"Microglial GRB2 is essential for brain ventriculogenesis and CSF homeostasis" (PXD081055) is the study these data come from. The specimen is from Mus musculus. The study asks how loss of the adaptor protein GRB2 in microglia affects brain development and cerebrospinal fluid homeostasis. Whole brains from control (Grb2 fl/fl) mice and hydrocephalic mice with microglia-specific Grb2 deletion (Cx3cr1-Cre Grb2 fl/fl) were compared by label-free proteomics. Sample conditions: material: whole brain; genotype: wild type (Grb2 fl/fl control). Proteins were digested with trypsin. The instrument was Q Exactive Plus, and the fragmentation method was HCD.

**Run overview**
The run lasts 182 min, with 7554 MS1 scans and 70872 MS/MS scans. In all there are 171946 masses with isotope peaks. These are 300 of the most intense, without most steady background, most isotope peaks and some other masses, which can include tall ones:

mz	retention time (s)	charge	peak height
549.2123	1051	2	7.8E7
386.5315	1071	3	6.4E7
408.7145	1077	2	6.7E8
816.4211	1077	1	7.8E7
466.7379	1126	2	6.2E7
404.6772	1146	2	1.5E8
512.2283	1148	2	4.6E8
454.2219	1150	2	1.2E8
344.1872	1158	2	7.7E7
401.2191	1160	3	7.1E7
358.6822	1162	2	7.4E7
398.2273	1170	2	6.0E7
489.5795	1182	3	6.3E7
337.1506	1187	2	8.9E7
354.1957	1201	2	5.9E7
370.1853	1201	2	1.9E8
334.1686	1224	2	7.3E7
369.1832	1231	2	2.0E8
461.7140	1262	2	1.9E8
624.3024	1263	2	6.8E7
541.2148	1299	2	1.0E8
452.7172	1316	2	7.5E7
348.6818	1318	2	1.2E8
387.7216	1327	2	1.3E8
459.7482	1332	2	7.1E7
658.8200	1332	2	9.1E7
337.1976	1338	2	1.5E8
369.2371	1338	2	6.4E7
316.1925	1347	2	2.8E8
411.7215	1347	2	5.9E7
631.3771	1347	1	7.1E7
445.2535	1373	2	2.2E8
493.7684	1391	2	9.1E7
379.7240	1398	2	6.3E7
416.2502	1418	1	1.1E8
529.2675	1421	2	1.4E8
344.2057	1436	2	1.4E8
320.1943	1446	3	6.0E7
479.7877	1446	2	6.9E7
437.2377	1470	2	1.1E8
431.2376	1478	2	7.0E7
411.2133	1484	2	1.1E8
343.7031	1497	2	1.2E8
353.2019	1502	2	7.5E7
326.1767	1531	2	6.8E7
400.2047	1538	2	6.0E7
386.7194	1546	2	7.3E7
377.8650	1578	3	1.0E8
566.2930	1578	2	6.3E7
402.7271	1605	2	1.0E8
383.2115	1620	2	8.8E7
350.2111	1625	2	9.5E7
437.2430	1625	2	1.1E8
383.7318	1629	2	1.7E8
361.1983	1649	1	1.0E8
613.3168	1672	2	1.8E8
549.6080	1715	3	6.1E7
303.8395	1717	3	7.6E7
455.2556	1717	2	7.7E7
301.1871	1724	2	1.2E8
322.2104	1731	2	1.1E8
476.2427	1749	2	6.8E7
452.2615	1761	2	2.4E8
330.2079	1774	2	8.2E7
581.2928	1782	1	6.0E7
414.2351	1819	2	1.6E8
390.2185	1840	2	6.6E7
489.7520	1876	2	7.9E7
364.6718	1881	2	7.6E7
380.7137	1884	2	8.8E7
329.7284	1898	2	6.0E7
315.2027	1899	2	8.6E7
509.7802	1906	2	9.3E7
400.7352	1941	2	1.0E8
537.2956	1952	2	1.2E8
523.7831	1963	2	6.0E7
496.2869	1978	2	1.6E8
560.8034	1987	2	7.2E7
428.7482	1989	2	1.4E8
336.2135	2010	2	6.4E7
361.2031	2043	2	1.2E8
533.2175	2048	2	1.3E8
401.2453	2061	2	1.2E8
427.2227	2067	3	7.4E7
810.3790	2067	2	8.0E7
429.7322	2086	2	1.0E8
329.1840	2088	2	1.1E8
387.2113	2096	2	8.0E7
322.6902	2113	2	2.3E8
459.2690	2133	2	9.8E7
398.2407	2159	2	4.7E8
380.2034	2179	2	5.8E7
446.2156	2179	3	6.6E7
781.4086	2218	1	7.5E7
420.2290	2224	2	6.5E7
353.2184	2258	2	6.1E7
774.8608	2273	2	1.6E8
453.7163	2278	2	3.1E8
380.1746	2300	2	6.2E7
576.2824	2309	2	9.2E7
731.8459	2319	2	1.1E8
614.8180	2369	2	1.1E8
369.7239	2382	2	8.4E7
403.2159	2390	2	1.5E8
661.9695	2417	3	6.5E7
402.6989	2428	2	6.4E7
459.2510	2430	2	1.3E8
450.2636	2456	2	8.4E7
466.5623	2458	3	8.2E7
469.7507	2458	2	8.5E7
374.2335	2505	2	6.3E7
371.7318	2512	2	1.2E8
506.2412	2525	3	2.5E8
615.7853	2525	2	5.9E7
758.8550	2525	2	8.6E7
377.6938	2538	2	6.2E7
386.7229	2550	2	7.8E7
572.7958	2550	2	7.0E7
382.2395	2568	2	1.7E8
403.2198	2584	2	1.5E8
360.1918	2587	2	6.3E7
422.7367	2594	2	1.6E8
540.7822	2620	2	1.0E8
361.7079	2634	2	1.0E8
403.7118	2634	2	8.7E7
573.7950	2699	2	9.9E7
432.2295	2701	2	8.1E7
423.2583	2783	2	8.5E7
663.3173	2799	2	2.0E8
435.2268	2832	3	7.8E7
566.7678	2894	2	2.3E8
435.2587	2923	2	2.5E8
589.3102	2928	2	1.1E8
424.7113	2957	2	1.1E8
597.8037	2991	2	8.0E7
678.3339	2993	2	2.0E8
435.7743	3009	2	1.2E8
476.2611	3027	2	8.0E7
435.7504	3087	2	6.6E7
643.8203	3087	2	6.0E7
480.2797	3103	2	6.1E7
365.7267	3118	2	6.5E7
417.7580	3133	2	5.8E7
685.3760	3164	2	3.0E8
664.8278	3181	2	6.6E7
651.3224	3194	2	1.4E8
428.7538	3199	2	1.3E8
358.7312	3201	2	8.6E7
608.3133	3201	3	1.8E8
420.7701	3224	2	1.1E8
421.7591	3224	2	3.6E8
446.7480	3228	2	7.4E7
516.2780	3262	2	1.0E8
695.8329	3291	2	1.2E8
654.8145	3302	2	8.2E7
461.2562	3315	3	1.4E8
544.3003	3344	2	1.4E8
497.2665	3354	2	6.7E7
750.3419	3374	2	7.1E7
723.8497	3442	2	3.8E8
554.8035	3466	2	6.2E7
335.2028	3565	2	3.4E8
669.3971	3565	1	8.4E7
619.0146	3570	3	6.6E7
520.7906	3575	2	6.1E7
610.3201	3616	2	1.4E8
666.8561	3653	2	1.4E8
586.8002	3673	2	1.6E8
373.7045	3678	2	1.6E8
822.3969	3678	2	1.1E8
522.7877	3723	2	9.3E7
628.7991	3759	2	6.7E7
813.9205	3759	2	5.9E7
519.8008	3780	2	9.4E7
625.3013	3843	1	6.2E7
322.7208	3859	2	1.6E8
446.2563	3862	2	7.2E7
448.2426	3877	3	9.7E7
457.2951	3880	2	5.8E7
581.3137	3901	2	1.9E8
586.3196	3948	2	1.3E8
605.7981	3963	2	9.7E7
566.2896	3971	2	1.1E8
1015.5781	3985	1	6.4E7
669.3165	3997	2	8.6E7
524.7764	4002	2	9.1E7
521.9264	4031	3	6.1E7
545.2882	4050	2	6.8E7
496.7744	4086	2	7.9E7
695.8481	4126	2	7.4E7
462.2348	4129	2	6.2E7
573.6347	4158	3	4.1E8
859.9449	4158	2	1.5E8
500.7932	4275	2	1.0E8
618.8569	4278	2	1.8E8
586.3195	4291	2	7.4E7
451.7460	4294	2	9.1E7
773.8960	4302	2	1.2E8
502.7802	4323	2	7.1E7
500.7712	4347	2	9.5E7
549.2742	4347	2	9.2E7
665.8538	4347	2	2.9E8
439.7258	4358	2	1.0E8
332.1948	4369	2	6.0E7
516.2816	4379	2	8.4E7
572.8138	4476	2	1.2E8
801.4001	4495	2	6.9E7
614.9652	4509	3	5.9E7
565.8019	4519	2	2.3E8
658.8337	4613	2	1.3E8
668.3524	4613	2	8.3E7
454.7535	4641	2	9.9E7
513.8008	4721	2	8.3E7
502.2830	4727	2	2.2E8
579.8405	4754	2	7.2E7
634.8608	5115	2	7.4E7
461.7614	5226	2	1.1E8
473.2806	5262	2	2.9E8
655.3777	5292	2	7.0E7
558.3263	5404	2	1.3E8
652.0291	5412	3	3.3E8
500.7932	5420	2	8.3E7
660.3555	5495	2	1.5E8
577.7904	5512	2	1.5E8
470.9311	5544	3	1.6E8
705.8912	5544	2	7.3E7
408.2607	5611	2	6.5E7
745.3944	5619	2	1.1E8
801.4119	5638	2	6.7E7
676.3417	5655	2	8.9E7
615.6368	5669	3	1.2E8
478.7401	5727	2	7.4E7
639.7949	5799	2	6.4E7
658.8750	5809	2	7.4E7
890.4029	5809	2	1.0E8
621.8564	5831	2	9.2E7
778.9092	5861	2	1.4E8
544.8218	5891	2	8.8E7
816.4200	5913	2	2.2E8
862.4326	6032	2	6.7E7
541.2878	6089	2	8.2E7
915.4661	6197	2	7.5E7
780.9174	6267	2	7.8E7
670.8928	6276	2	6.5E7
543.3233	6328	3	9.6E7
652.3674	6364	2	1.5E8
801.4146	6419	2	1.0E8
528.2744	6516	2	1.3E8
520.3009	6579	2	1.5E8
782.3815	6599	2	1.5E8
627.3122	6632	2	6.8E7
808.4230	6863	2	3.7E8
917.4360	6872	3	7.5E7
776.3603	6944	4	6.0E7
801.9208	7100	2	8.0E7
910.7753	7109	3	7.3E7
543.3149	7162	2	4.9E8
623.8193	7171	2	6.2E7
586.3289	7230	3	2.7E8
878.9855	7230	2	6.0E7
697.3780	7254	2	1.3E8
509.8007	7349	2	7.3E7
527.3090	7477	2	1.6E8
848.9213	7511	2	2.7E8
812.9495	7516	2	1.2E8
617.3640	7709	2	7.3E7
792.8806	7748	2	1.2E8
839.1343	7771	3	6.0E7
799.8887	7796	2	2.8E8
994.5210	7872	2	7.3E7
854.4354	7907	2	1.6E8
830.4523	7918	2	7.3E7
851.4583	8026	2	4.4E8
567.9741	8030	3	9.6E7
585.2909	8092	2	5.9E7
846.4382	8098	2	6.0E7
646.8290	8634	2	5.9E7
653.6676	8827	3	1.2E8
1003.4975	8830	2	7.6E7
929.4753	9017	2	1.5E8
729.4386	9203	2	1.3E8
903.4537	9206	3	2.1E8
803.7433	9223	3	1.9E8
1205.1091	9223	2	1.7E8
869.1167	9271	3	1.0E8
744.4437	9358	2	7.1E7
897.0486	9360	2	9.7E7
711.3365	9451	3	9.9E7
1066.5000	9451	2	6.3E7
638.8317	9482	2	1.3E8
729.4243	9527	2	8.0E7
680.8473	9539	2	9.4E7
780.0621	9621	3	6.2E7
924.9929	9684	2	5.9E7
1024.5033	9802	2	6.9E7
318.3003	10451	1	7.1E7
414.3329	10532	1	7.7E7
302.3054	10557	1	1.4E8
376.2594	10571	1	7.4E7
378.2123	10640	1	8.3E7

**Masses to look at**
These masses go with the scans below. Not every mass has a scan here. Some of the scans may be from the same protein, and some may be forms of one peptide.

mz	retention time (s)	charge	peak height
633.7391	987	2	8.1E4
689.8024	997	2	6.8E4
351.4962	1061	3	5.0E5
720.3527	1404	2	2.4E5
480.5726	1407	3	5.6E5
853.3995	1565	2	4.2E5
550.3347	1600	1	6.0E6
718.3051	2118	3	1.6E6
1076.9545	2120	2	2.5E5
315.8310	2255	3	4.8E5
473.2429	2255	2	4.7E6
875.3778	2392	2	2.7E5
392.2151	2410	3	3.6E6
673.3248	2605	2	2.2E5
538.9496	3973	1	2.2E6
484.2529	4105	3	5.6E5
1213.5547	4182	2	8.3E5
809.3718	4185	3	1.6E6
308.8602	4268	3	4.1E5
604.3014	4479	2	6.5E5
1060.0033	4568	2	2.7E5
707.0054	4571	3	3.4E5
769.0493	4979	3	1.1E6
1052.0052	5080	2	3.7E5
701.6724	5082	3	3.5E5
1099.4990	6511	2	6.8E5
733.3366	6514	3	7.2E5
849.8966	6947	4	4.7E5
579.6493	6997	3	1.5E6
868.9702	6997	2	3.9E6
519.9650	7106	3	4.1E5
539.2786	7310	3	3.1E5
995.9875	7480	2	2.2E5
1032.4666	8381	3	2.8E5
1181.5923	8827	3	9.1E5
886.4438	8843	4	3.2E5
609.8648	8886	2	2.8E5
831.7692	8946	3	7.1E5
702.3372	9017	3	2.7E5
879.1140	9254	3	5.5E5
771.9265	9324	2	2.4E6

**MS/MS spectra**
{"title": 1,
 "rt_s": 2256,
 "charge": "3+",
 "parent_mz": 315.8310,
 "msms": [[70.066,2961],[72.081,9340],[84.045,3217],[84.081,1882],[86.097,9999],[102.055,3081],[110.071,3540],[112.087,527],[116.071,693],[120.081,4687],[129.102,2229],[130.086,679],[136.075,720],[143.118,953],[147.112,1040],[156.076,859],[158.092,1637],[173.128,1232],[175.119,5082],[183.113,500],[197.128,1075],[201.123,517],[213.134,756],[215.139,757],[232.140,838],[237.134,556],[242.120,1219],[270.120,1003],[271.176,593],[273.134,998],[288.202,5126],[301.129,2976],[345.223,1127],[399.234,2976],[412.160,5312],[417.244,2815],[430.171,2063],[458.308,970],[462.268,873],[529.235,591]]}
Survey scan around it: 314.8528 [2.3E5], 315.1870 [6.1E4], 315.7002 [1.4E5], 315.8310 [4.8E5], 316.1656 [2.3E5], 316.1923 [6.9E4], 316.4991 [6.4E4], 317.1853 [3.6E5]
Fragment annotation: 72.081 is imm. V, 84.045 is imm. E-H2O, 86.097 is imm. L/I, 102.055 is imm. E, 110.071 is imm. H, 112.087 is imm. R-NH3, 136.075 is imm. Y, 158.092 is y1-NH3, 175.119 is y1, 271.176 is y2-NH3, 273.134 is a2, 288.202 is y2, 301.129 is b2, 399.234 is y3-H2O, 412.160 is b3-H2O, 417.244 is y3, 430.171 is b3, 529.235 is b4
Putative peptide: HYEVEIR, fairly high

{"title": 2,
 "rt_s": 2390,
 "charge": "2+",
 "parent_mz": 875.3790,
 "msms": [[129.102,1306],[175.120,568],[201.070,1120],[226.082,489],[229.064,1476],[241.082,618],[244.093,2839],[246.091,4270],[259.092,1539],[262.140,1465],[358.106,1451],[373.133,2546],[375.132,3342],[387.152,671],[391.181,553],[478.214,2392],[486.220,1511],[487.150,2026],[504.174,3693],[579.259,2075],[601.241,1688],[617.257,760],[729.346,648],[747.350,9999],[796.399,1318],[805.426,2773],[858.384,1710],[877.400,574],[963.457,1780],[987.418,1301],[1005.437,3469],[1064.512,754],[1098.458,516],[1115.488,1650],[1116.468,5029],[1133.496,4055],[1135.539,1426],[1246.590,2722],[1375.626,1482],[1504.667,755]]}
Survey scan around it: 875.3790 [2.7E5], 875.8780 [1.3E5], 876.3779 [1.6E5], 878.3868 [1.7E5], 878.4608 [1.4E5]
Fragment annotation: 129.102 is y1-H2O, 226.082 is internal NE-H2O, 229.064 is b2-NH3, 241.082 is internal EE-H2O, 244.093 is internal NE, 246.091 is b2, 259.092 is internal EE, 262.140 is y2, 358.106 is b3-NH3, 373.133 is internal NEE, 375.132 is b3, 387.152 is internal QEE, 391.181 is y3, 478.214 is y4, 486.220 is internal NEEI, 487.150 is b4-NH3, 504.174 is b4, 579.259 is y5, 601.241 is internal PATSED, 617.257 is b5, 729.346 is y7-H2O, 747.350 is y7, 858.384 is y8-H2O, 987.418 is y9-H2O, 1005.437 is y9, 1115.488 is y10-H2O, 1116.468 is y10-NH3, 1133.496 is y10, 1246.590 is y11, 1375.626 is y12, 1504.667 is y13
Putative peptide: MNEEIQEEPATSEDK, high

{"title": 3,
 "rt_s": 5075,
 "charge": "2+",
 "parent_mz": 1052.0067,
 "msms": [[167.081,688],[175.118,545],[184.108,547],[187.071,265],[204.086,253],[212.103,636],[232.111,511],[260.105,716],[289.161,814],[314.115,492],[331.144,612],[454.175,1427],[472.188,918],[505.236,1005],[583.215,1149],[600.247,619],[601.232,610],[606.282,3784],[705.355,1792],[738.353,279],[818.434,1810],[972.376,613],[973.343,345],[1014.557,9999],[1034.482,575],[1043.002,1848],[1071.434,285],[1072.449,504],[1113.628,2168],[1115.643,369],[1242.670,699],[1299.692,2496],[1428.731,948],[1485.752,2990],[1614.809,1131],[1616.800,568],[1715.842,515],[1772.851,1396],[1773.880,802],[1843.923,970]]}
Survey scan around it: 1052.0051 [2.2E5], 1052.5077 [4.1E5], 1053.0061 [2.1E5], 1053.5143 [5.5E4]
Fragment annotation: 175.118 is y1, 187.071 is internal EG, 232.111 is a2, 260.105 is b2, 289.161 is y2, 314.115 is b3-NH3, 331.144 is b3, 472.188 is b5-NH3, 505.236 is y4, 600.247 is b6-H2O, 601.232 is b6-NH3, 606.282 is y5, 705.355 is y6, 818.434 is y7, 972.376 is b10-H2O, 973.343 is b10-NH3, 1014.557 is y9, 1043.002 is p-H2O^2, 1071.434 is b11-H2O, 1113.628 is y10, 1242.670 is y11, 1299.692 is y12, 1428.731 is y13, 1485.752 is y14, 1614.809 is y15, 1715.842 is y16, 1772.851 is y17, 1843.923 is y18
Putative peptide: QMAGTEGEGEVPVLVTSENR, high

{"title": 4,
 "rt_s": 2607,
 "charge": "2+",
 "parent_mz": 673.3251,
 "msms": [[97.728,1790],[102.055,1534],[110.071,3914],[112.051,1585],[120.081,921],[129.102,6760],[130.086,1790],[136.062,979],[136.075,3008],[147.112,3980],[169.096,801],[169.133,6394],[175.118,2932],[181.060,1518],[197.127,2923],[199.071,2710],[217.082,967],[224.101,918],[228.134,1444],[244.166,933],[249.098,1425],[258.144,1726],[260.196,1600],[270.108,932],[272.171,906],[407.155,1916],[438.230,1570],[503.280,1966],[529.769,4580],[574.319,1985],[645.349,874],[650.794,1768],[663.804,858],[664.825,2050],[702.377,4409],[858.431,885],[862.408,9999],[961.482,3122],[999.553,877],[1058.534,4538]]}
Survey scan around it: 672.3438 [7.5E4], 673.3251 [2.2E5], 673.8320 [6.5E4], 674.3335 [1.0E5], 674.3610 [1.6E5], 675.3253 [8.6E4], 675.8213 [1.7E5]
Fragment annotation: 102.055 is a1, 129.102 is y1-H2O, 130.086 is y1-NH3, 147.112 is y1, 169.096 is internal AP, 169.133 is internal PV-CO, 197.127 is internal PV, 199.071 is b2-H2O, 217.082 is b2, 228.134 is internal GGL, 258.144 is y2-H2O, 270.108 is b3-H2O, 503.280 is y5, 529.769 is y11^2, 574.319 is y6, 645.349 is y7, 702.377 is y8, 862.408 is y9, 961.482 is y10, 1058.534 is y11
Putative peptide: ESAPVC[+57.0215]GAAGGLEK, high

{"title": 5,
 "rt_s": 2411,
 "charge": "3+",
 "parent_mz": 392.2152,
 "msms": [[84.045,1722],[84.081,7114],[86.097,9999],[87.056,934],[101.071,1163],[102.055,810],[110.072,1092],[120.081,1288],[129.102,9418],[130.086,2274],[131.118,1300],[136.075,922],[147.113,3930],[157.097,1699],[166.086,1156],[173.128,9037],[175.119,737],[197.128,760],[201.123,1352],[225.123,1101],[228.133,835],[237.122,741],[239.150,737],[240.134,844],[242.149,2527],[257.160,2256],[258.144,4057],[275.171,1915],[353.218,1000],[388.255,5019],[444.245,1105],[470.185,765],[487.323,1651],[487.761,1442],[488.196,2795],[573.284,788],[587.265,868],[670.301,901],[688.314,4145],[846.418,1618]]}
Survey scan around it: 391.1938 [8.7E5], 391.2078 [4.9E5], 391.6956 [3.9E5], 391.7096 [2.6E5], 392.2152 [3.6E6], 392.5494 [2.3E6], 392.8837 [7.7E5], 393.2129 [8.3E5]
Fragment annotation: 84.045 is imm. E-H2O, 84.081 is imm. K-NH3, 86.097 is imm. L/I, 101.071 is imm. Q, 102.055 is imm. E, 129.102 is y1-H2O, 130.086 is y1-NH3, 147.113 is y1, 173.128 is a2, 201.123 is b2, 242.149 is internal LQ, 257.160 is y2-H2O, 258.144 is y2-NH3, 275.171 is y2, 388.255 is y3, 444.245 is b4, 487.323 is y4, 487.761 is y8^2, 488.196 is internal KDED, 573.284 is b5, 670.301 is b6-H2O, 688.314 is b6, 846.418 is y7
Putative peptide: SLKDEDVLQK, high

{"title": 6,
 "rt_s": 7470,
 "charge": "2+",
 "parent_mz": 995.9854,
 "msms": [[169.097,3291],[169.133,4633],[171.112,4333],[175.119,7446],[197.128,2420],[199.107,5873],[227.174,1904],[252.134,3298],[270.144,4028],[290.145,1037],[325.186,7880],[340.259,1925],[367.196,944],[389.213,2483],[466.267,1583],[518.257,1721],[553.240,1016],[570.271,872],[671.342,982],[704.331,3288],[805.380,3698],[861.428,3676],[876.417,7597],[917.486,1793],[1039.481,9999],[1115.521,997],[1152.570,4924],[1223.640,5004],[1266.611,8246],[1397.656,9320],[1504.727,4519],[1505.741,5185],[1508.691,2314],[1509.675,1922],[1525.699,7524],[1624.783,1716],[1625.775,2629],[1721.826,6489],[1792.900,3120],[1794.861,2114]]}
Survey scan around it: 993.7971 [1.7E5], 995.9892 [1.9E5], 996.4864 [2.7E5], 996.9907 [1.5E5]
Fragment annotation: 169.097 is internal PA, 169.133 is internal PV-CO, 171.112 is a2, 175.119 is y1, 197.128 is internal PV, 199.107 is b2, 252.134 is b3-H2O, 270.144 is b3, 290.145 is y2, 325.186 is internal PVQ, 367.196 is b4, 389.213 is y3, 466.267 is b5, 518.257 is y4, 570.271 is internal PVQMN, 704.331 is y5, 805.380 is y6, 861.428 is y14^2, 876.417 is y7, 1039.481 is y8, 1152.570 is y9, 1266.611 is y10, 1397.656 is y11, 1508.691 is y12-NH3, 1525.699 is y12, 1624.783 is y13, 1625.775 is y13+i, 1721.826 is y14
Putative peptide: TPAPVQMNLYATWEVDR, high

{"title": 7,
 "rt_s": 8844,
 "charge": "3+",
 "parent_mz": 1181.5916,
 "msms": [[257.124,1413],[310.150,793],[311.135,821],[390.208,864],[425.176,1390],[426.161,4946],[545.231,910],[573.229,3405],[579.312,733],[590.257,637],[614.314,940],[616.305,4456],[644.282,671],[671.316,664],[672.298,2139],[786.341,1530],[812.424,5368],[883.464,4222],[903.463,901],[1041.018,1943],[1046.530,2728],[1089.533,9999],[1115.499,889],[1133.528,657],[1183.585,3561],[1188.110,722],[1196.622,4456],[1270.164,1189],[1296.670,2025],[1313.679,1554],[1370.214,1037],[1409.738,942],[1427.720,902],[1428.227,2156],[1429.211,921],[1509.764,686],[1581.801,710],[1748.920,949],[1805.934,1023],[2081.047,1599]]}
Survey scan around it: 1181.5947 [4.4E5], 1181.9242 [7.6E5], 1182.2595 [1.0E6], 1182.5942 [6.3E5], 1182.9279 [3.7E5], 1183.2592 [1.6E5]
Fragment annotation: 257.124 is b2, 310.150 is b3-H2O, 311.135 is b3-NH3, 390.208 is y3, 425.176 is b4-H2O, 426.161 is b4-NH3, 573.229 is b5-NH3, 590.257 is b5, 616.305 is y5, 671.316 is b6-H2O, 672.298 is b6-NH3, 786.341 is b7-H2O, 812.424 is y7, 883.464 is y8, 903.463 is y17^2, 1041.018 is y20^2, 1046.530 is y9, 1133.528 is b10-H2O, 1183.585 is y10, 1188.110 is y23-NH3^2, 1196.622 is y23^2, 1270.164 is y24^2, 1296.670 is y11, 1313.679 is y25^2, 1370.214 is y26^2, 1409.738 is y12, 1427.720 is y27^2, 1428.227 is y27^2+i, 1748.920 is y16, 1805.934 is y17, 2081.047 is y20
Putative peptide: QQADFVDLSFPTISSTGPNGAIIHYAPVPETNR, high

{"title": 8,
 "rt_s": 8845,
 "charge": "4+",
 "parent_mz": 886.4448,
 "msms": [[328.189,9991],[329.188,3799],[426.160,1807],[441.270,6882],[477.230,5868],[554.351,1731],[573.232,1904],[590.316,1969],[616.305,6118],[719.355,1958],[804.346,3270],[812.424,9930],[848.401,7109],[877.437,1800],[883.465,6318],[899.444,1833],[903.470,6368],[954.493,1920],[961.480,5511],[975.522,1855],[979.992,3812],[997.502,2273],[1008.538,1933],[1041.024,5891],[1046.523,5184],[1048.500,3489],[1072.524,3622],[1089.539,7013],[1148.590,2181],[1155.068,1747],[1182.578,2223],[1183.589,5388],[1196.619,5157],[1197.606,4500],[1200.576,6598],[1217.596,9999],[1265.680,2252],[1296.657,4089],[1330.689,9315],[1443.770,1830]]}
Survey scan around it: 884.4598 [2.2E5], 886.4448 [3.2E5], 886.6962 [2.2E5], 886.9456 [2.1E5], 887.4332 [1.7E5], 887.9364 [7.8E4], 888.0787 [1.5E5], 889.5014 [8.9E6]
The same neutral mass as scan 7, in a different charge state and at about the same time. Recurring here: that scan's y7, y8, y9, y10, y11, y17^2, y20^2 and y23^2.
Fragment annotation: 328.189 is internal VDL, 426.160 is b4-NH3, 573.232 is b5-NH3, 616.305 is y5, 804.346 is b7, 812.424 is y7, 883.465 is y8, 899.444 is b8-H2O, 903.470 is y17^2, 997.502 is y19^2, 1041.024 is y20^2, 1046.523 is y9, 1072.524 is y30^3, 1183.589 is y10, 1196.619 is y23^2, 1296.657 is y11
Putative peptide: QQADFVDLSFPTISSTGPNGAIIHYAPVPETNR, fairly high

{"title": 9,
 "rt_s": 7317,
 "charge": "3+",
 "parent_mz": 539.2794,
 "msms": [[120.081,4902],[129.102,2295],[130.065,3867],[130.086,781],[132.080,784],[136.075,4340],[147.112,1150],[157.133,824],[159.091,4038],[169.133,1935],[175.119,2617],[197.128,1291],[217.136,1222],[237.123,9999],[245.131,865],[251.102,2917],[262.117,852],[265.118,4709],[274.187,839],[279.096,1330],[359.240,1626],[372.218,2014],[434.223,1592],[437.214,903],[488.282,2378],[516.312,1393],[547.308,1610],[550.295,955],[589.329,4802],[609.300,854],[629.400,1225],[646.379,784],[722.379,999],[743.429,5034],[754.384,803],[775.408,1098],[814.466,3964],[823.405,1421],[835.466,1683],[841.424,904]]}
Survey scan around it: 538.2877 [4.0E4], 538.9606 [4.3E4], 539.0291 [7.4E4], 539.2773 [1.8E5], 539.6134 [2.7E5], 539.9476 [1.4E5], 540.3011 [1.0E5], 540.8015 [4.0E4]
Fragment annotation: 120.081 is imm. F, 157.133 is a2, 159.091 is imm. W, 175.119 is y1, 359.240 is y3, 437.214 is b4, 488.282 is y4, 550.295 is b5, 589.329 is y5, 754.384 is b7, 775.408 is y6, 823.405 is b8-H2O, 841.424 is b8
Putative peptide: IADHLGFSWTELAR, high

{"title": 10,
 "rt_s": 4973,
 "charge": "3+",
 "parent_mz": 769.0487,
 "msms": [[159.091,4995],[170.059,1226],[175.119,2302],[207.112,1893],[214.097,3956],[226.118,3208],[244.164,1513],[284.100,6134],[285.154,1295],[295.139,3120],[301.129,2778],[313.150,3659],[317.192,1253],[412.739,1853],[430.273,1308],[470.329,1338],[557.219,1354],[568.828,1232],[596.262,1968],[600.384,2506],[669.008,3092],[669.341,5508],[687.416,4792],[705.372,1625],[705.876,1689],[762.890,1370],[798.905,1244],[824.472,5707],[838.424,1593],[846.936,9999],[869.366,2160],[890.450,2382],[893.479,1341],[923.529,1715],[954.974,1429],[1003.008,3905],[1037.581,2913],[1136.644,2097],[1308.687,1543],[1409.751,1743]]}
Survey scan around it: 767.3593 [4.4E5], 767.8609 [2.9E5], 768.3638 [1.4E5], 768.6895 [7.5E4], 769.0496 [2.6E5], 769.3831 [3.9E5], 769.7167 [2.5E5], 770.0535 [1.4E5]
Fragment annotation: 159.091 is imm. W, 175.119 is y1, 226.118 is internal PGA, 284.100 is b2-NH3, 301.129 is b2, 313.150 is internal PGAS, 317.192 is y3, 412.739 is y8^2, 430.273 is y4, 557.219 is internal PADTGD, 568.828 is y11^2, 600.384 is y6, 669.008 is y21^3, 669.341 is y21^3+i, 687.416 is y7, 705.372 is y14^2, 705.876 is y14^2+i, 762.890 is y15^2, 824.472 is y8, 838.424 is y17-NH3^2, 846.936 is y17^2, 890.450 is y18^2, 923.529 is y9, 1003.008 is y21^2, 1037.581 is y10, 1136.644 is y11, 1308.687 is y13, 1409.751 is y14
Putative peptide: WNPGASPADTGDVNVHSGIIAAR, high

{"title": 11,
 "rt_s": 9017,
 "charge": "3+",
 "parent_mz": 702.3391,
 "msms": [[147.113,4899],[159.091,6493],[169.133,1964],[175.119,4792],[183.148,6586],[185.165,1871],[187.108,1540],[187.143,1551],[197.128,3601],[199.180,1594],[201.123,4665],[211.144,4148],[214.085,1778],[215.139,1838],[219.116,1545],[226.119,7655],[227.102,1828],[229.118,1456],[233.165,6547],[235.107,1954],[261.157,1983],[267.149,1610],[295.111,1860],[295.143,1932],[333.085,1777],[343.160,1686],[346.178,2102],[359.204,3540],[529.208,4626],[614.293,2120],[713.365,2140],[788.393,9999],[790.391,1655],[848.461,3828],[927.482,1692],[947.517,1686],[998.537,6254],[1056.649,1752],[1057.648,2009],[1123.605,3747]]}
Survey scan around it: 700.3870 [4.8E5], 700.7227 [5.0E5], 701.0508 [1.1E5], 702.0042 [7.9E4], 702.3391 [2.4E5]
Fragment annotation: 147.113 is y1, 295.111 is b2, 346.178 is y6^2, 788.393 is y7, 998.537 is y9
Putative peptide: FM[+15.9949]YFEFPQPLPVC[+57.0215]GDIK selected as M+1, medium

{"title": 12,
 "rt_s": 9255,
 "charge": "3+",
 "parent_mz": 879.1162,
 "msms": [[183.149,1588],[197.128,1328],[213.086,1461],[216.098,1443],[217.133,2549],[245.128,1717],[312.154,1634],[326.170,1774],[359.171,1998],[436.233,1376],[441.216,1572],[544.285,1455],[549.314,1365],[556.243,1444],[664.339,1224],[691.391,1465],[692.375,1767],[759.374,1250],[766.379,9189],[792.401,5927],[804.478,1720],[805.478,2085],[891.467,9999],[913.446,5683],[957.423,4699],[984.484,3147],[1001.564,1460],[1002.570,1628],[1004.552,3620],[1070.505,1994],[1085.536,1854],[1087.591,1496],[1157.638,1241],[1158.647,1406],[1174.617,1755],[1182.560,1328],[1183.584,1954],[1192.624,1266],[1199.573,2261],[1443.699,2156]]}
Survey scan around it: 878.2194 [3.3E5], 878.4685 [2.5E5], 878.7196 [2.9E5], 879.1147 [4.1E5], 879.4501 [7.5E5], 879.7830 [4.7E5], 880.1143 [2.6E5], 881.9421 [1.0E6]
Fragment annotation: 216.098 is internal NT, 217.133 is internal PF-CO, 245.128 is internal PF, 326.170 is internal PLD, 359.171 is internal PFN, 436.233 is b4, 441.216 is y3, 549.314 is b5, 556.243 is y4, 664.339 is b6, 766.379 is y6, 792.401 is b7, 891.467 is b8, 913.446 is y7, 984.484 is y8, 1004.552 is b9, 1085.536 is y9, 1087.591 is b10-H2O, 1174.617 is b11-H2O, 1192.624 is b11, 1199.573 is y10, 1443.699 is y12
Putative peptide: AQVHLDQVITSPFNTAFPLDYMK, high

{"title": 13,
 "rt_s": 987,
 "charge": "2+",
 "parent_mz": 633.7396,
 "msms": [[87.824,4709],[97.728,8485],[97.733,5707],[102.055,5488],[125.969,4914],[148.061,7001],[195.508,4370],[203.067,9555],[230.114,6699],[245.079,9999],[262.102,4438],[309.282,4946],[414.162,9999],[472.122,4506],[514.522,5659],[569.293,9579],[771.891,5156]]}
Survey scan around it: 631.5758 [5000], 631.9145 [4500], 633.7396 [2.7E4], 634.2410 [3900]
Fragment annotation: 102.055 is imm. E, 148.061 is y1, 203.067 is b2, 245.079 is y2-NH3, 262.102 is y2, 414.162 is b4-H2O
Putative peptide: SDTQQSEDNNE, fairly high

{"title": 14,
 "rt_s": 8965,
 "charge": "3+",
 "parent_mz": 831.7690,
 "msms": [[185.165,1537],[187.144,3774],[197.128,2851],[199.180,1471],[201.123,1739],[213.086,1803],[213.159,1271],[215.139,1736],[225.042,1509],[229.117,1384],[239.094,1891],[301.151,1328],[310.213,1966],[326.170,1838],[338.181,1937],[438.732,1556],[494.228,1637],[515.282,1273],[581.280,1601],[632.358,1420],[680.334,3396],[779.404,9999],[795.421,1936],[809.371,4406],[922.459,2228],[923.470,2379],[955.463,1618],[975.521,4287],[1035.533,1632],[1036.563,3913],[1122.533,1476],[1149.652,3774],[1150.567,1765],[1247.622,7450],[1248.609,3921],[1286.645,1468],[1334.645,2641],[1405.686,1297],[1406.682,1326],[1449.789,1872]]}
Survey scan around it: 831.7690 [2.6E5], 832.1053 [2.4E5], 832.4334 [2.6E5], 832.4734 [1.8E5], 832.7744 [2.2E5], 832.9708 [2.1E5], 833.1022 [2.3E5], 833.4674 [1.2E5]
Fragment annotation: 185.165 is internal LV-CO, 197.128 is internal VP, 201.123 is internal LS, 213.086 is internal PD, 213.159 is internal LV, 229.117 is internal EV, 310.213 is internal PVL, 326.170 is internal EVP, 338.181 is b3, 438.732 is b8^2, 494.228 is y4, 680.334 is b6, 779.404 is b7, 809.371 is y7, 922.459 is y8, 923.470 is y8+i, 975.521 is b9, 1035.533 is y9, 1150.567 is y10, 1247.622 is y11, 1334.645 is y12, 1405.686 is y13, 1406.682 is y13+i
Putative peptide: SHLVNEVPVLASPDLLSEVSEMK, high

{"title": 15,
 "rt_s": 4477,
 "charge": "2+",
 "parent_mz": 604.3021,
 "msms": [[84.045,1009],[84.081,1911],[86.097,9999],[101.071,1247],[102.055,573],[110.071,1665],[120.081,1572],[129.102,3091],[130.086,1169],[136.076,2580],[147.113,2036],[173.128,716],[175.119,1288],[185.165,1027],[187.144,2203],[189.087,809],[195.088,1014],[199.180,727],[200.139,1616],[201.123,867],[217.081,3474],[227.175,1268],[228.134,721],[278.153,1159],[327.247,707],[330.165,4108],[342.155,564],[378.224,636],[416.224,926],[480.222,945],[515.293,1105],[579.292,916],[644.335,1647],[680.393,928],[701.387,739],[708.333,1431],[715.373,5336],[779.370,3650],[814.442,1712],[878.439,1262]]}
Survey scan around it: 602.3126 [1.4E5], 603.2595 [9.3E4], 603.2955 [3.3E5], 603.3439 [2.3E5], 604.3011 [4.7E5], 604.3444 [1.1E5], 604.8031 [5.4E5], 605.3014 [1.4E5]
Fragment annotation: 84.045 is imm. E-H2O, 86.097 is imm. L/I, 102.055 is imm. E, 175.119 is y1, 189.087 is a2, 217.081 is b2, 330.165 is b3, 416.224 is y4-CH4SO, 480.222 is y4, 515.293 is y5-CH4SO, 579.292 is y5, 644.335 is y6-CH4SO, 708.333 is y6, 715.373 is y7-CH4SO, 779.370 is y7, 814.442 is y8-CH4SO, 878.439 is y8
Putative peptide: TDLVAEVASM[+15.9949]R, high

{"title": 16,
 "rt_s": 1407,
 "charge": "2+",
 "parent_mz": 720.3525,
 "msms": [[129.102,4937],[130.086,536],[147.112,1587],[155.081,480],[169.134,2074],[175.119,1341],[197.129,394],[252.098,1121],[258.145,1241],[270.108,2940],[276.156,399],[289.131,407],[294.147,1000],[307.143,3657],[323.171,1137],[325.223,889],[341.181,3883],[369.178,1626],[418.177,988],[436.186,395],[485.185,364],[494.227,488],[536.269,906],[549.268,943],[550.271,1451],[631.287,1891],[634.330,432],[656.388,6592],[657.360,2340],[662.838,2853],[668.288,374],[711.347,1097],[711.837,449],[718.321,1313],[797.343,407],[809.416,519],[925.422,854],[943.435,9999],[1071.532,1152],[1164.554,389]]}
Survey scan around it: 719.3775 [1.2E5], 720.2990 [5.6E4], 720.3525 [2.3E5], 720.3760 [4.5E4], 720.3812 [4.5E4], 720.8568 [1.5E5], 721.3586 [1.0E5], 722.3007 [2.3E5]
Fragment annotation: 129.102 is y1-H2O, 130.086 is y1-NH3, 147.112 is y1, 155.081 is internal GP, 169.134 is internal PV-CO, 197.129 is internal PV, 252.098 is b3-H2O, 258.145 is y2-H2O, 270.108 is b3, 276.156 is y2, 325.223 is internal PVK, 341.181 is a4, 369.178 is b4, 485.185 is internal PEEE, 536.269 is y9^2, 631.287 is y5, 634.330 is y11^2, 662.838 is y12^2, 668.288 is internal PQSPEE, 711.347 is p-H2O^2, 711.837 is p-NH3^2, 718.321 is y6, 809.416 is b8, 925.422 is y8-H2O, 943.435 is y8, 1071.532 is y9, 1164.554 is b11
Putative peptide: DGPVKPQSPEEEK, high

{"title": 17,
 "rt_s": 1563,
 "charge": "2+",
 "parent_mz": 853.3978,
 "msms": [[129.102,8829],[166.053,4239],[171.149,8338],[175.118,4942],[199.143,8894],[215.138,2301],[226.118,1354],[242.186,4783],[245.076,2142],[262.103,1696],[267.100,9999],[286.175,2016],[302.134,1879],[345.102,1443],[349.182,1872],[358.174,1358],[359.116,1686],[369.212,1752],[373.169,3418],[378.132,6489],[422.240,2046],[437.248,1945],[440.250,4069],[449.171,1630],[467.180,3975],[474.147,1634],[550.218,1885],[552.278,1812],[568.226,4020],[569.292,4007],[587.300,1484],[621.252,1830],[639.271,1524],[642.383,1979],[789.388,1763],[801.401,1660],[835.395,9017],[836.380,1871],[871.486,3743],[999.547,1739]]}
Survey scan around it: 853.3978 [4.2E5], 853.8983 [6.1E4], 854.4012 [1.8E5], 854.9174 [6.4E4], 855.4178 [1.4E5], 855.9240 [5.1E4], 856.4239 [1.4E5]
Fragment annotation: 171.149 is a2, 199.143 is b2, 245.076 is y2-NH3, 262.103 is y2, 358.174 is internal TQQ, 359.116 is y3-NH3, 474.147 is y4-NH3, 642.383 is b6, 871.486 is b8, 999.547 is b9
Putative peptide: VVLKSDTQQSEDNNE, fairly high

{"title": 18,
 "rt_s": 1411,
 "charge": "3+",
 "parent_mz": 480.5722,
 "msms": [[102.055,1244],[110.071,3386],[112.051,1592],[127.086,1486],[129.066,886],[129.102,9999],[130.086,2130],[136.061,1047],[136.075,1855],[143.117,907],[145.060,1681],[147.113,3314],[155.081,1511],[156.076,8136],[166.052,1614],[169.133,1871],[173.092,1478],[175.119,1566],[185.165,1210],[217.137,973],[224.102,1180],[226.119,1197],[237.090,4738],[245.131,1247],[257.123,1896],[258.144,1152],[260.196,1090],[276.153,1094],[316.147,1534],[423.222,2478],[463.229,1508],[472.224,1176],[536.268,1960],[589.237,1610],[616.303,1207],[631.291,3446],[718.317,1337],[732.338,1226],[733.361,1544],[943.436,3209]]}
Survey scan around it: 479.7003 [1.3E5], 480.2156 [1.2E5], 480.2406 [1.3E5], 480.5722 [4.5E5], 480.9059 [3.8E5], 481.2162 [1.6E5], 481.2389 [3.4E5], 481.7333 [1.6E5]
Same neutral mass as scan 16, at another charge and at about the same time. Recurring here: that scan's y1, y2, y5, y6, y8 and y9^2.
Fragment annotation: 102.055 is imm. E, 129.102 is y1-H2O, 130.086 is y1-NH3, 145.060 is a2, 147.113 is y1, 258.144 is y2-H2O, 276.153 is y2, 316.147 is y5^2, 423.222 is y11^3, 472.224 is y8^2, 536.268 is y9^2, 631.291 is y5, 718.317 is y6, 943.436 is y8
Putative peptide: DGPVKPQSPEEEK, high

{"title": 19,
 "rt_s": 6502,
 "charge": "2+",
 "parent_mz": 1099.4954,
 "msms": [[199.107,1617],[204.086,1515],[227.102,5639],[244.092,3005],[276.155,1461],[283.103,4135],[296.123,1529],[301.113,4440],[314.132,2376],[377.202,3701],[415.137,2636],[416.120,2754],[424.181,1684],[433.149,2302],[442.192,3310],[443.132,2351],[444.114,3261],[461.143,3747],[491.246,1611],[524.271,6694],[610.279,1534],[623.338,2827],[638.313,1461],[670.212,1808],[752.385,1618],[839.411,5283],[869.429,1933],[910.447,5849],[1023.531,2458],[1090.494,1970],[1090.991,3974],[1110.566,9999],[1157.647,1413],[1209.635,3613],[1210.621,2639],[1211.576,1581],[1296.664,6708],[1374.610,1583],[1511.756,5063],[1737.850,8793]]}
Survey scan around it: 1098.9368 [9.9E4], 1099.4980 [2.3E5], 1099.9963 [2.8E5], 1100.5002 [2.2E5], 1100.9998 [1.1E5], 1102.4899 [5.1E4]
Fragment annotation: 199.107 is internal PE-CO, 227.102 is internal PE, 244.092 is b2, 276.155 is y2, 283.103 is b3-H2O, 296.123 is internal PES-H2O, 301.113 is b3, 314.132 is internal PES, 377.202 is y3, 433.149 is a4, 442.192 is internal PESQ, 443.132 is b4-H2O, 444.114 is b4-NH3, 461.143 is b4, 524.271 is y4, 623.338 is y5, 670.212 is b6-NH3, 752.385 is y6, 839.411 is y7, 869.429 is y16^2, 910.447 is y8, 1023.531 is y9, 1090.494 is p-H2O^2, 1090.991 is p-NH3^2, 1110.566 is y10, 1209.635 is y11, 1296.664 is y12, 1511.756 is y14, 1737.850 is y16
Putative peptide: QDGC[+57.0215]PESQSVSLASEVFTEK, high

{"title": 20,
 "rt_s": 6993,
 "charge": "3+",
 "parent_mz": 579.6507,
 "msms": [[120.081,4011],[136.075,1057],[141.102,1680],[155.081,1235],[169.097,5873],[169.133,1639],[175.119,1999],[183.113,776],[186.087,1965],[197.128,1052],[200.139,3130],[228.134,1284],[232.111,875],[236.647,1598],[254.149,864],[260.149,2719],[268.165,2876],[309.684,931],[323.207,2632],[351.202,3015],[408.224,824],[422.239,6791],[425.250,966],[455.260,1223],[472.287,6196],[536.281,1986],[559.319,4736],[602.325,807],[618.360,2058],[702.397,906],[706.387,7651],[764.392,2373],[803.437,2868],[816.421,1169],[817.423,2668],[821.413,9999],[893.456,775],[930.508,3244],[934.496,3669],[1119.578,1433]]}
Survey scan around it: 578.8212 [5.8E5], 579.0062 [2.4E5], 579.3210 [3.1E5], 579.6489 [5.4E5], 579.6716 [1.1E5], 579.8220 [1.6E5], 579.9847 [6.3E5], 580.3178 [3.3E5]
Fragment annotation: 120.081 is imm. F, 141.102 is a2, 155.081 is internal PG, 169.097 is b2, 169.133 is internal VP-CO, 175.119 is y1, 186.087 is internal GQ, 197.128 is internal VP, 228.134 is y4-NH3^2, 236.647 is y4^2, 254.149 is internal VPG, 268.165 is b3, 351.202 is internal VPGP, 408.224 is internal PGPVG, 422.239 is b5, 455.260 is y4-NH3, 472.287 is y4, 536.281 is internal PGPVGQ, 559.319 is y5, 618.360 is b7, 706.387 is y6, 803.437 is b9, 821.413 is y7, 934.496 is y8, 1119.578 is y10
Putative peptide: PAVPGPVGQLDFSPVTR, high

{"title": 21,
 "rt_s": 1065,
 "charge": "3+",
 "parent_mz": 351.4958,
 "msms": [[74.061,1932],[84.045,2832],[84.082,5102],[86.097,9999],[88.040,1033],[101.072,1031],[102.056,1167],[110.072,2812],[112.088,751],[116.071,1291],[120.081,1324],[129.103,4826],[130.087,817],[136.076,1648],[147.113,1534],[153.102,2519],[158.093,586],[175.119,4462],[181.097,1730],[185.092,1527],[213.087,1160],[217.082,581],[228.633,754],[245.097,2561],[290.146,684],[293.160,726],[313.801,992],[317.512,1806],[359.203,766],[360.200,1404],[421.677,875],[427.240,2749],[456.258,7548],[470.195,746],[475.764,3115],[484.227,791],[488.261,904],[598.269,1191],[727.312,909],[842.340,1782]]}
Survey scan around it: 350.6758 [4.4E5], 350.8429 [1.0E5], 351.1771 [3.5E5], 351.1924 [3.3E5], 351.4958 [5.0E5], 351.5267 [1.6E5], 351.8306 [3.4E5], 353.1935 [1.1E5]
Fragment annotation: 84.045 is imm. E-H2O, 86.097 is imm. L/I, 88.040 is imm. D, 102.056 is imm. E, 110.072 is imm. H, 112.088 is imm. R-NH3, 158.093 is y1-NH3, 175.119 is y1, 290.146 is y2, 313.801 is y8^3, 421.677 is y7^2, 470.195 is y8^2, 484.227 is y4, 598.269 is y5, 727.312 is y6, 842.340 is y7
Putative peptide: IPDENGHDR, high

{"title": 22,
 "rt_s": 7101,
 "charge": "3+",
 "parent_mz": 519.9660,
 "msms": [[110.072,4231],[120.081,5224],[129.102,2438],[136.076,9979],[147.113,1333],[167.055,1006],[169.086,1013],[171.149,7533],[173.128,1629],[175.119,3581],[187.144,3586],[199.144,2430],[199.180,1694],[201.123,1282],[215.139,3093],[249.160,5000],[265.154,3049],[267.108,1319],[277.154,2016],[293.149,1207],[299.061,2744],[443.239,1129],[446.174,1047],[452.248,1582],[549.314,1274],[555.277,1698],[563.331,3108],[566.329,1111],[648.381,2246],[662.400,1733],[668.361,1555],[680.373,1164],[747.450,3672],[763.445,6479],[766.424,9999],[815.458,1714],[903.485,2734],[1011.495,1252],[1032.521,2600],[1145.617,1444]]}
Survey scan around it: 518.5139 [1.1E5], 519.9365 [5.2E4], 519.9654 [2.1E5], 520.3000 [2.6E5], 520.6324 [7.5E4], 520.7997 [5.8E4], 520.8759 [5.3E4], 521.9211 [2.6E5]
Fragment annotation: 110.072 is imm. H, 120.081 is imm. F, 171.149 is a2, 175.119 is y1, 199.144 is b2, 443.239 is y7-H2O^2, 452.248 is y7^2, 680.373 is y11^2, 766.424 is y6, 903.485 is y7, 1032.521 is y8, 1145.617 is y9
Putative peptide: VVTLIEHPFVFTR, high

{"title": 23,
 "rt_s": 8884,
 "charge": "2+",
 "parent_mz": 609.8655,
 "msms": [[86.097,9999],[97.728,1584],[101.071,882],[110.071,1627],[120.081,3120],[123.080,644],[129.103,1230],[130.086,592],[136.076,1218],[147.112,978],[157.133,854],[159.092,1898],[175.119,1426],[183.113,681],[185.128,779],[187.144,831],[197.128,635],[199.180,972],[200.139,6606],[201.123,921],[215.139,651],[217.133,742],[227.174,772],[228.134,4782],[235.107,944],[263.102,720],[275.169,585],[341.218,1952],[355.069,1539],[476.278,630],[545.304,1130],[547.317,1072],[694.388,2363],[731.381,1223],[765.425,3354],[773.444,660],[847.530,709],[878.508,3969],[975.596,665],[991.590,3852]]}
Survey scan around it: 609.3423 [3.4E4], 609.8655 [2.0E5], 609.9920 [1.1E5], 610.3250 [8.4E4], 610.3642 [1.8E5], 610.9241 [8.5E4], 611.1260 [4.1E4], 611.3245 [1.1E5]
Fragment annotation: 86.097 is imm. L/I, 120.081 is imm. F, 157.133 is internal LA-CO, 175.119 is y1, 185.128 is internal LA, 187.144 is internal TL-CO, 197.128 is internal TL-H2O, 199.180 is internal II-CO, 200.139 is a2, 215.139 is internal TL, 227.174 is internal II, 228.134 is b2, 341.218 is b3, 476.278 is y4, 547.317 is y5, 694.388 is y6, 765.425 is y7, 878.508 is y8, 991.590 is y9
Putative peptide: NIILAFASTLR, high

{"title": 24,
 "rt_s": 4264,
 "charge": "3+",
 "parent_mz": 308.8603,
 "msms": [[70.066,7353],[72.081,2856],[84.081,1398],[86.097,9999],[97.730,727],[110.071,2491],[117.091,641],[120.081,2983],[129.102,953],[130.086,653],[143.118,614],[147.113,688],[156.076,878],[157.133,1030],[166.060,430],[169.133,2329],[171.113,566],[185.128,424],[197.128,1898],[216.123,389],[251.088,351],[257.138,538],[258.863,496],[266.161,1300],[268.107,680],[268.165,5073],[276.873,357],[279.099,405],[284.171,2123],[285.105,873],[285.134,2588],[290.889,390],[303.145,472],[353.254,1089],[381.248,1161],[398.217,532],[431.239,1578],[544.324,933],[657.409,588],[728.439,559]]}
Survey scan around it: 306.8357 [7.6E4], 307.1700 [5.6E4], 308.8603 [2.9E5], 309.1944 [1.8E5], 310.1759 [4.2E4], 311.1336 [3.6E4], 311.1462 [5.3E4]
Fragment annotation: 70.066 is imm. P, 72.081 is imm. V, 84.081 is imm. K-NH3, 86.097 is imm. L/I, 110.071 is imm. H, 120.081 is imm. F, 129.102 is y1-H2O, 130.086 is y1-NH3, 143.118 is internal VA-CO, 147.113 is y1, 157.133 is internal AL-CO, 169.133 is a2, 171.113 is internal VA, 185.128 is internal AL, 197.128 is b2, 216.123 is y3^2, 257.138 is internal FH-CO, 266.161 is y2-H2O, 268.165 is b3, 284.171 is y2, 285.134 is internal FH, 353.254 is a4, 381.248 is b4, 398.217 is internal LFH, 431.239 is y3, 544.324 is y4, 657.409 is y5, 728.439 is y6
Putative peptide: PVALLFHK, high

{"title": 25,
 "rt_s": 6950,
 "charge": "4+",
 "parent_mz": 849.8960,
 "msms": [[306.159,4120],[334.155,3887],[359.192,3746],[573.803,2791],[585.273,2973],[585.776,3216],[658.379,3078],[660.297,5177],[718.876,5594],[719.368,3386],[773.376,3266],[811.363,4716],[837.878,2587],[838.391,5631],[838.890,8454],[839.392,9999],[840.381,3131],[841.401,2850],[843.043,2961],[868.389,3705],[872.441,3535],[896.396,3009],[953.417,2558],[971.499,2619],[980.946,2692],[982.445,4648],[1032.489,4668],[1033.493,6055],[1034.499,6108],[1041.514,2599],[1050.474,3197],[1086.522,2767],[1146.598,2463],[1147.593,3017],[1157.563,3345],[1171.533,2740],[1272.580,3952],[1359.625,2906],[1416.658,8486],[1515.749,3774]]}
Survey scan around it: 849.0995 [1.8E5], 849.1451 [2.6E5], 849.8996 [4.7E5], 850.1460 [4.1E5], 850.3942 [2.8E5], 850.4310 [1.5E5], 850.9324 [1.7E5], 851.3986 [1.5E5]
Fragment annotation: none made
Putative peptide: unassigned

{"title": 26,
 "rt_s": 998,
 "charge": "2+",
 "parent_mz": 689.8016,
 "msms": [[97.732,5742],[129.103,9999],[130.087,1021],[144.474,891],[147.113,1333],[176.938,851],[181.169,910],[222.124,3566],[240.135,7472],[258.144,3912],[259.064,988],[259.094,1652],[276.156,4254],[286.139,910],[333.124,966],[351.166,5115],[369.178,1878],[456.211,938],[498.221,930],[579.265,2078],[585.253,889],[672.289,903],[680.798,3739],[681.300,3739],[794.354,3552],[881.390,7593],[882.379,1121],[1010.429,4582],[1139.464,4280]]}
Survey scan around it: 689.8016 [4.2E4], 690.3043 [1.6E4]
Fragment annotation: 129.103 is y1-H2O, 130.087 is y1-NH3, 147.113 is y1, 222.124 is b2-H2O, 240.135 is b2, 258.144 is y2-H2O, 259.094 is internal EE, 276.156 is y2, 351.166 is b3-H2O, 369.178 is b3, 498.221 is b4, 579.265 is y5, 585.253 is b5, 672.289 is b6, 680.798 is p-H2O^2, 681.300 is p-H2O^2+i, 794.354 is y7, 881.390 is y8, 1010.429 is y9, 1139.464 is y10
Putative peptide: [-17.0265]-QKEESSQSSEEK, high

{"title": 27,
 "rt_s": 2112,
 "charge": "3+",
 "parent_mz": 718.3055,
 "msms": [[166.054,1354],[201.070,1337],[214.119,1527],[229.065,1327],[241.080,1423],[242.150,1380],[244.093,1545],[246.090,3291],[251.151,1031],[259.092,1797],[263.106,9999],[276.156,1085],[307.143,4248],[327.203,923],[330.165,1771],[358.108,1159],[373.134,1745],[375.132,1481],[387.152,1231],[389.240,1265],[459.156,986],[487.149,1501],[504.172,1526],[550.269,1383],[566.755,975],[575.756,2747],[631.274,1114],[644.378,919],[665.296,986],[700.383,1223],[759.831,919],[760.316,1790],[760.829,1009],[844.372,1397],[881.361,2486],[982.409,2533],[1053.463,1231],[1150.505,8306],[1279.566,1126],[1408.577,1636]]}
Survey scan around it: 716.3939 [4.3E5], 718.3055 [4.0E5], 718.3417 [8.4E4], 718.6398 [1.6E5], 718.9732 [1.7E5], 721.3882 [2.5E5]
Against scan 2, the neutral mass is about 403.15 Da heavier. Shared peaks include scan 2's b2, b3 and b4. Shifted by that mass: scan 2's y2 to 665.296 (y5 here), y4 to 881.361 (y7 here), y5 to 982.409 (y8 here), y7 to 1150.505 (y10 here), y9 to 1408.577 (y12 here).
Fragment annotation: 229.065 is b2-NH3, 241.080 is internal EE-H2O, 242.150 is internal IQ, 244.093 is internal NE, 246.090 is b2, 259.092 is internal EE, 307.143 is y2, 358.108 is b3-NH3, 373.134 is internal NEE, 375.132 is b3, 387.152 is internal QEE, 487.149 is b4-NH3, 504.172 is b4, 550.269 is y4, 566.755 is y10-H2O^2, 575.756 is y10^2, 631.274 is y11-H2O^2, 665.296 is y5, 759.831 is y13-H2O^2, 760.316 is y13-NH3^2, 881.361 is y7, 982.409 is y8, 1053.463 is y9, 1150.505 is y10, 1279.566 is y11, 1408.577 is y12
Putative peptide: MNEEIQEEPATSEDKDC[+57.0215]K, high

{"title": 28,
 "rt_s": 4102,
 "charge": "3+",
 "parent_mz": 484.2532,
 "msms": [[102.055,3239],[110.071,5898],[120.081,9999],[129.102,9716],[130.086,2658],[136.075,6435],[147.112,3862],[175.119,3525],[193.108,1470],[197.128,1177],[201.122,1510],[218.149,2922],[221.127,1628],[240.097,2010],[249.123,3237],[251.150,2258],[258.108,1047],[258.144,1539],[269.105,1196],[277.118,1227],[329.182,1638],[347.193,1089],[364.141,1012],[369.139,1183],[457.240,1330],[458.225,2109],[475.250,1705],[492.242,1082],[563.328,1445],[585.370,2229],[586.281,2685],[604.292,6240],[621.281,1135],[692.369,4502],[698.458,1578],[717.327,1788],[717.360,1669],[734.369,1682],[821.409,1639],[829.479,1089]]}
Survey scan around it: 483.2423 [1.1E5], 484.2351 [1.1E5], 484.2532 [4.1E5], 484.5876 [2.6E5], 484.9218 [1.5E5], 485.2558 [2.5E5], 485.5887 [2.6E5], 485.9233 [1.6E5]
Fragment annotation: 102.055 is imm. E, 120.081 is imm. F, 129.102 is y1-H2O, 130.086 is y1-NH3, 147.112 is y1, 201.122 is y2-NH3, 218.149 is y2, 329.182 is y3-H2O, 347.193 is y3, 457.240 is y4-H2O, 458.225 is y4-NH3, 475.250 is y4, 492.242 is internal KTFD, 586.281 is y5-H2O, 604.292 is y5, 734.369 is b6
Putative peptide: IKTFDELEQEAK, high

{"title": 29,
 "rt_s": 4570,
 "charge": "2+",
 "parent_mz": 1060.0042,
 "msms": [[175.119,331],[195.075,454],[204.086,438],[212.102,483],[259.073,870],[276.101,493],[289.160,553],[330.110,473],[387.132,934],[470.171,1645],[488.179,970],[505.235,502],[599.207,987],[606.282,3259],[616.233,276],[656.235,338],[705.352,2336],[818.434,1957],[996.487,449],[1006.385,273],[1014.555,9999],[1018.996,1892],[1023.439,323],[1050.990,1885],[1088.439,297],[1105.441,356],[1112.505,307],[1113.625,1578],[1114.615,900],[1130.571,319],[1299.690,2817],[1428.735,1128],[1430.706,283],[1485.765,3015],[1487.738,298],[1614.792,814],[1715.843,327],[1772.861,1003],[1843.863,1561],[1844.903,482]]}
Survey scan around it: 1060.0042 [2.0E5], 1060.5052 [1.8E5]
Relative to scan 3, the neutral mass is about 16.00 Da heavier. Recurring here: scan 3's y7, y9, y10, y12, y13, y14, y16 and y17. Shifted by that mass: that scan's b2 to 276.101.
Fragment annotation: 175.119 is y1, 212.102 is b2-CH4SO, 259.073 is b2-NH3, 276.101 is b2, 289.160 is y2, 330.110 is b3-NH3, 387.132 is b4-NH3, 488.179 is b5-NH3, 505.235 is y4, 606.282 is y5, 616.233 is b6-H2O, 705.352 is y6, 818.434 is y7, 1006.385 is b10, 1014.555 is y9, 1050.990 is p-H2O^2, 1105.441 is b11, 1113.625 is y10, 1299.690 is y12, 1428.735 is y13, 1485.765 is y14, 1614.792 is b16, 1715.843 is y16, 1772.861 is y17
Putative peptide: QM[+15.9949]AGTEGEGEVPVLVTSENR, high

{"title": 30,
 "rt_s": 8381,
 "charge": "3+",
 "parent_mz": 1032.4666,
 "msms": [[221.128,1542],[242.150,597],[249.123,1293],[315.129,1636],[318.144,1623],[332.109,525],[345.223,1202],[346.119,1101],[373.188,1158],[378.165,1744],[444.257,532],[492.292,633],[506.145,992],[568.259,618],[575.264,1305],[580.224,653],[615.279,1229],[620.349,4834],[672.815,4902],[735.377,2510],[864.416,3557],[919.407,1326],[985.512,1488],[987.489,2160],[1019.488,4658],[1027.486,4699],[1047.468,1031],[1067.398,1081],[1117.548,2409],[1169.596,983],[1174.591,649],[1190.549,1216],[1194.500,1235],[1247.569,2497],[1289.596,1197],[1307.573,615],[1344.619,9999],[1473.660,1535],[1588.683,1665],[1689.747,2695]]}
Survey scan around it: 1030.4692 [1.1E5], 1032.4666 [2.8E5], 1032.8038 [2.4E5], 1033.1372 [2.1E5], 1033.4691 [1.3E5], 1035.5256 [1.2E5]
Fragment annotation: 221.128 is a2, 249.123 is b2, 318.144 is b3-H2O, 332.109 is internal SDE, 345.223 is y3, 492.292 is y4, 580.224 is b5, 615.279 is y11-H2O^2, 620.349 is y6, 672.815 is y12^2, 735.377 is y7, 864.416 is y8, 919.407 is b8, 1027.486 is y9, 1047.468 is b10, 1190.549 is y10, 1194.500 is b11, 1247.569 is y11, 1307.573 is b12, 1344.619 is y12, 1473.660 is y13, 1588.683 is y14, 1689.747 is y15
Putative peptide: TFSDEPLEAGM[+15.9949]IVTDEPGYYEDGAFGIR, high

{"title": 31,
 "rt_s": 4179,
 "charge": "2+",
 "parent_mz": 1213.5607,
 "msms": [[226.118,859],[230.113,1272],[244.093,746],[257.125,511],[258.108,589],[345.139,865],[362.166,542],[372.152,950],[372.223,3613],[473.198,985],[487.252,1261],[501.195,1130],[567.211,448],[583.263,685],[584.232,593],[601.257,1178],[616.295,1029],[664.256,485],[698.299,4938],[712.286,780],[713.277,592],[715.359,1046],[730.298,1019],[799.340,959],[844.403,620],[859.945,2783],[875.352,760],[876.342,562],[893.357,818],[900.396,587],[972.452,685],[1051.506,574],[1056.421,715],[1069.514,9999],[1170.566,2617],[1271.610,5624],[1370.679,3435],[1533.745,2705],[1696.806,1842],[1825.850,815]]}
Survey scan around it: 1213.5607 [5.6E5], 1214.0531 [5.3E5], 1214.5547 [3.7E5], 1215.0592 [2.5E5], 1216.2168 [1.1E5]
Fragment annotation: 226.118 is internal PQ, 230.113 is b2, 244.093 is internal QD, 257.125 is internal QQ, 258.108 is internal QE, 345.139 is b3, 372.152 is internal QDQ, 372.223 is y3, 473.198 is b4, 487.252 is y4, 501.195 is internal DQQE, 584.232 is b5-NH3, 601.257 is b5, 616.295 is y5, 712.286 is b6-H2O, 713.277 is b6-NH3, 715.359 is y6, 730.298 is b6, 844.403 is y7, 875.352 is b7-H2O, 876.342 is b7-NH3, 893.357 is b7, 972.452 is y9, 1051.506 is y10-H2O, 1056.421 is b8, 1069.514 is y10, 1170.566 is y11, 1271.610 is y12, 1370.679 is y13, 1533.745 is y14, 1696.806 is y15, 1825.850 is y16
Putative peptide: TQDQQEYYVTTPGAEVEDPQK, fairly high

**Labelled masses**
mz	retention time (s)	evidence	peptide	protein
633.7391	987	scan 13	SDTQQSEDNNE	Ank2
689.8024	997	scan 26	[-17.0265]-QKEESSQSSEEK	Ank2
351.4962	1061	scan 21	IPDENGHDR	Ank2
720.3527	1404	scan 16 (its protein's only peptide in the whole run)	DGPVKPQSPEEEK	Slc39a7 (rests on one peptide)
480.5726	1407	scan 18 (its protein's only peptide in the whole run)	DGPVKPQSPEEEK	Slc39a7 (rests on one peptide)
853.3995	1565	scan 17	VVLKSDTQQSEDNNE	Ank2
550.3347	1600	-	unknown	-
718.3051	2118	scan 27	MNEEIQEEPATSEDKDC[+57.0215]K	Ank2
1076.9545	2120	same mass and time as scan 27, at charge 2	MNEEIQEEPATSEDKDC[+57.0215]K	Ank2
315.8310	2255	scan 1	HYEVEIR	Tecr
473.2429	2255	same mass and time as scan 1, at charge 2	HYEVEIR	Tecr
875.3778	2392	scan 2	MNEEIQEEPATSEDK	Ank2
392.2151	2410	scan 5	SLKDEDVLQK	Tecr
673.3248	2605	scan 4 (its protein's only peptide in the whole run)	ESAPVC[+57.0215]GAAGGLEK	Irs1 (rests on one peptide)
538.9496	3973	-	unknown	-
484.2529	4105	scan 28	IKTFDELEQEAK	Ank2
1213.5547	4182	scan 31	TQDQQEYYVTTPGAEVEDPQK	Ank2
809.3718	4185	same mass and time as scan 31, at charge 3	TQDQQEYYVTTPGAEVEDPQK	Ank2
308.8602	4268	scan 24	PVALLFHK	Pten
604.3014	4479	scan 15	TDLVAEVASM[+15.9949]R	Ank2
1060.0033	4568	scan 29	QM[+15.9949]AGTEGEGEVPVLVTSENR	Ank2
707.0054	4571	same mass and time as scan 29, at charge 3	QM[+15.9949]AGTEGEGEVPVLVTSENR	Ank2
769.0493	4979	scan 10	WNPGASPADTGDVNVHSGIIAAR	Agl
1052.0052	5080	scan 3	QMAGTEGEGEVPVLVTSENR	Ank2
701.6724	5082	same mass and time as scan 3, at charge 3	QMAGTEGEGEVPVLVTSENR	Ank2
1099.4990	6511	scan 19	QDGC[+57.0215]PESQSVSLASEVFTEK	Ank2
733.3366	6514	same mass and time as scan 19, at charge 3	QDGC[+57.0215]PESQSVSLASEVFTEK	Ank2
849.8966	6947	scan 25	unknown	-
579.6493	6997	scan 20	PAVPGPVGQLDFSPVTR	Ank2
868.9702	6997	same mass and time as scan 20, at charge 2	PAVPGPVGQLDFSPVTR	Ank2
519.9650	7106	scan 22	VVTLIEHPFVFTR	Grin3a
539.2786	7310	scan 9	IADHLGFSWTELAR	Ank2
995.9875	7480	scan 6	TPAPVQMNLYATWEVDR	Pacs1
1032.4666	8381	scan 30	TFSDEPLEAGM[+15.9949]IVTDEPGYYEDGAFGIR	Xpnpep1
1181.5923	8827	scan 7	QQADFVDLSFPTISSTGPNGAIIHYAPVPETNR	Xpnpep1
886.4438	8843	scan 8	QQADFVDLSFPTISSTGPNGAIIHYAPVPETNR	Xpnpep1
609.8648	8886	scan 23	NIILAFASTLR	Agl
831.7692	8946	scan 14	SHLVNEVPVLASPDLLSEVSEMK	Ank2
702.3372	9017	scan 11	FM[+15.9949]YFEFPQPLPVC[+57.0215]GDIK selected as M+1 (uncertain)	Pten, if the peptide is right
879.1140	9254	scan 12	AQVHLDQVITSPFNTAFPLDYMK	Ank2
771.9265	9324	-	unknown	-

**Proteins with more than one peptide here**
- Scans 1 and 5: 2 peptides of Very-long-chain enoyl-CoA reductase (Tecr, Q9CY27). These scans cover residues 3-9 and 58-67 of its 308 residues.
- Scans 2, 3, 9, 12, 13, 14, 15, 17, 19, 20, 21, 26, 27, 28, 29 and 31: 15 peptides of Ankyrin-2 (Ank2, Q8C8R3). These scans cover residues 1456-1478, 1681-1692, 2125-2147, 2286-2305, 2455-2465, 2554-2565, 2598-2617, 2683-2700, 3200-3216, 3503-3511, 3529-3542, 3708-3728 and 3884-3898 of its 3898 residues.
- Scans 7, 8 and 30: 2 peptides of Xaa-Pro aminopeptidase 1 (Xpnpep1, Q6P1B1). These scans cover residues 372-404 and 508-535 of its 623 residues.
- Scans 10 and 23: 2 peptides of Glycogen debranching enzyme (Agl, F8VPN4). These scans cover residues 680-702 and 1122-1132 of its 1532 residues.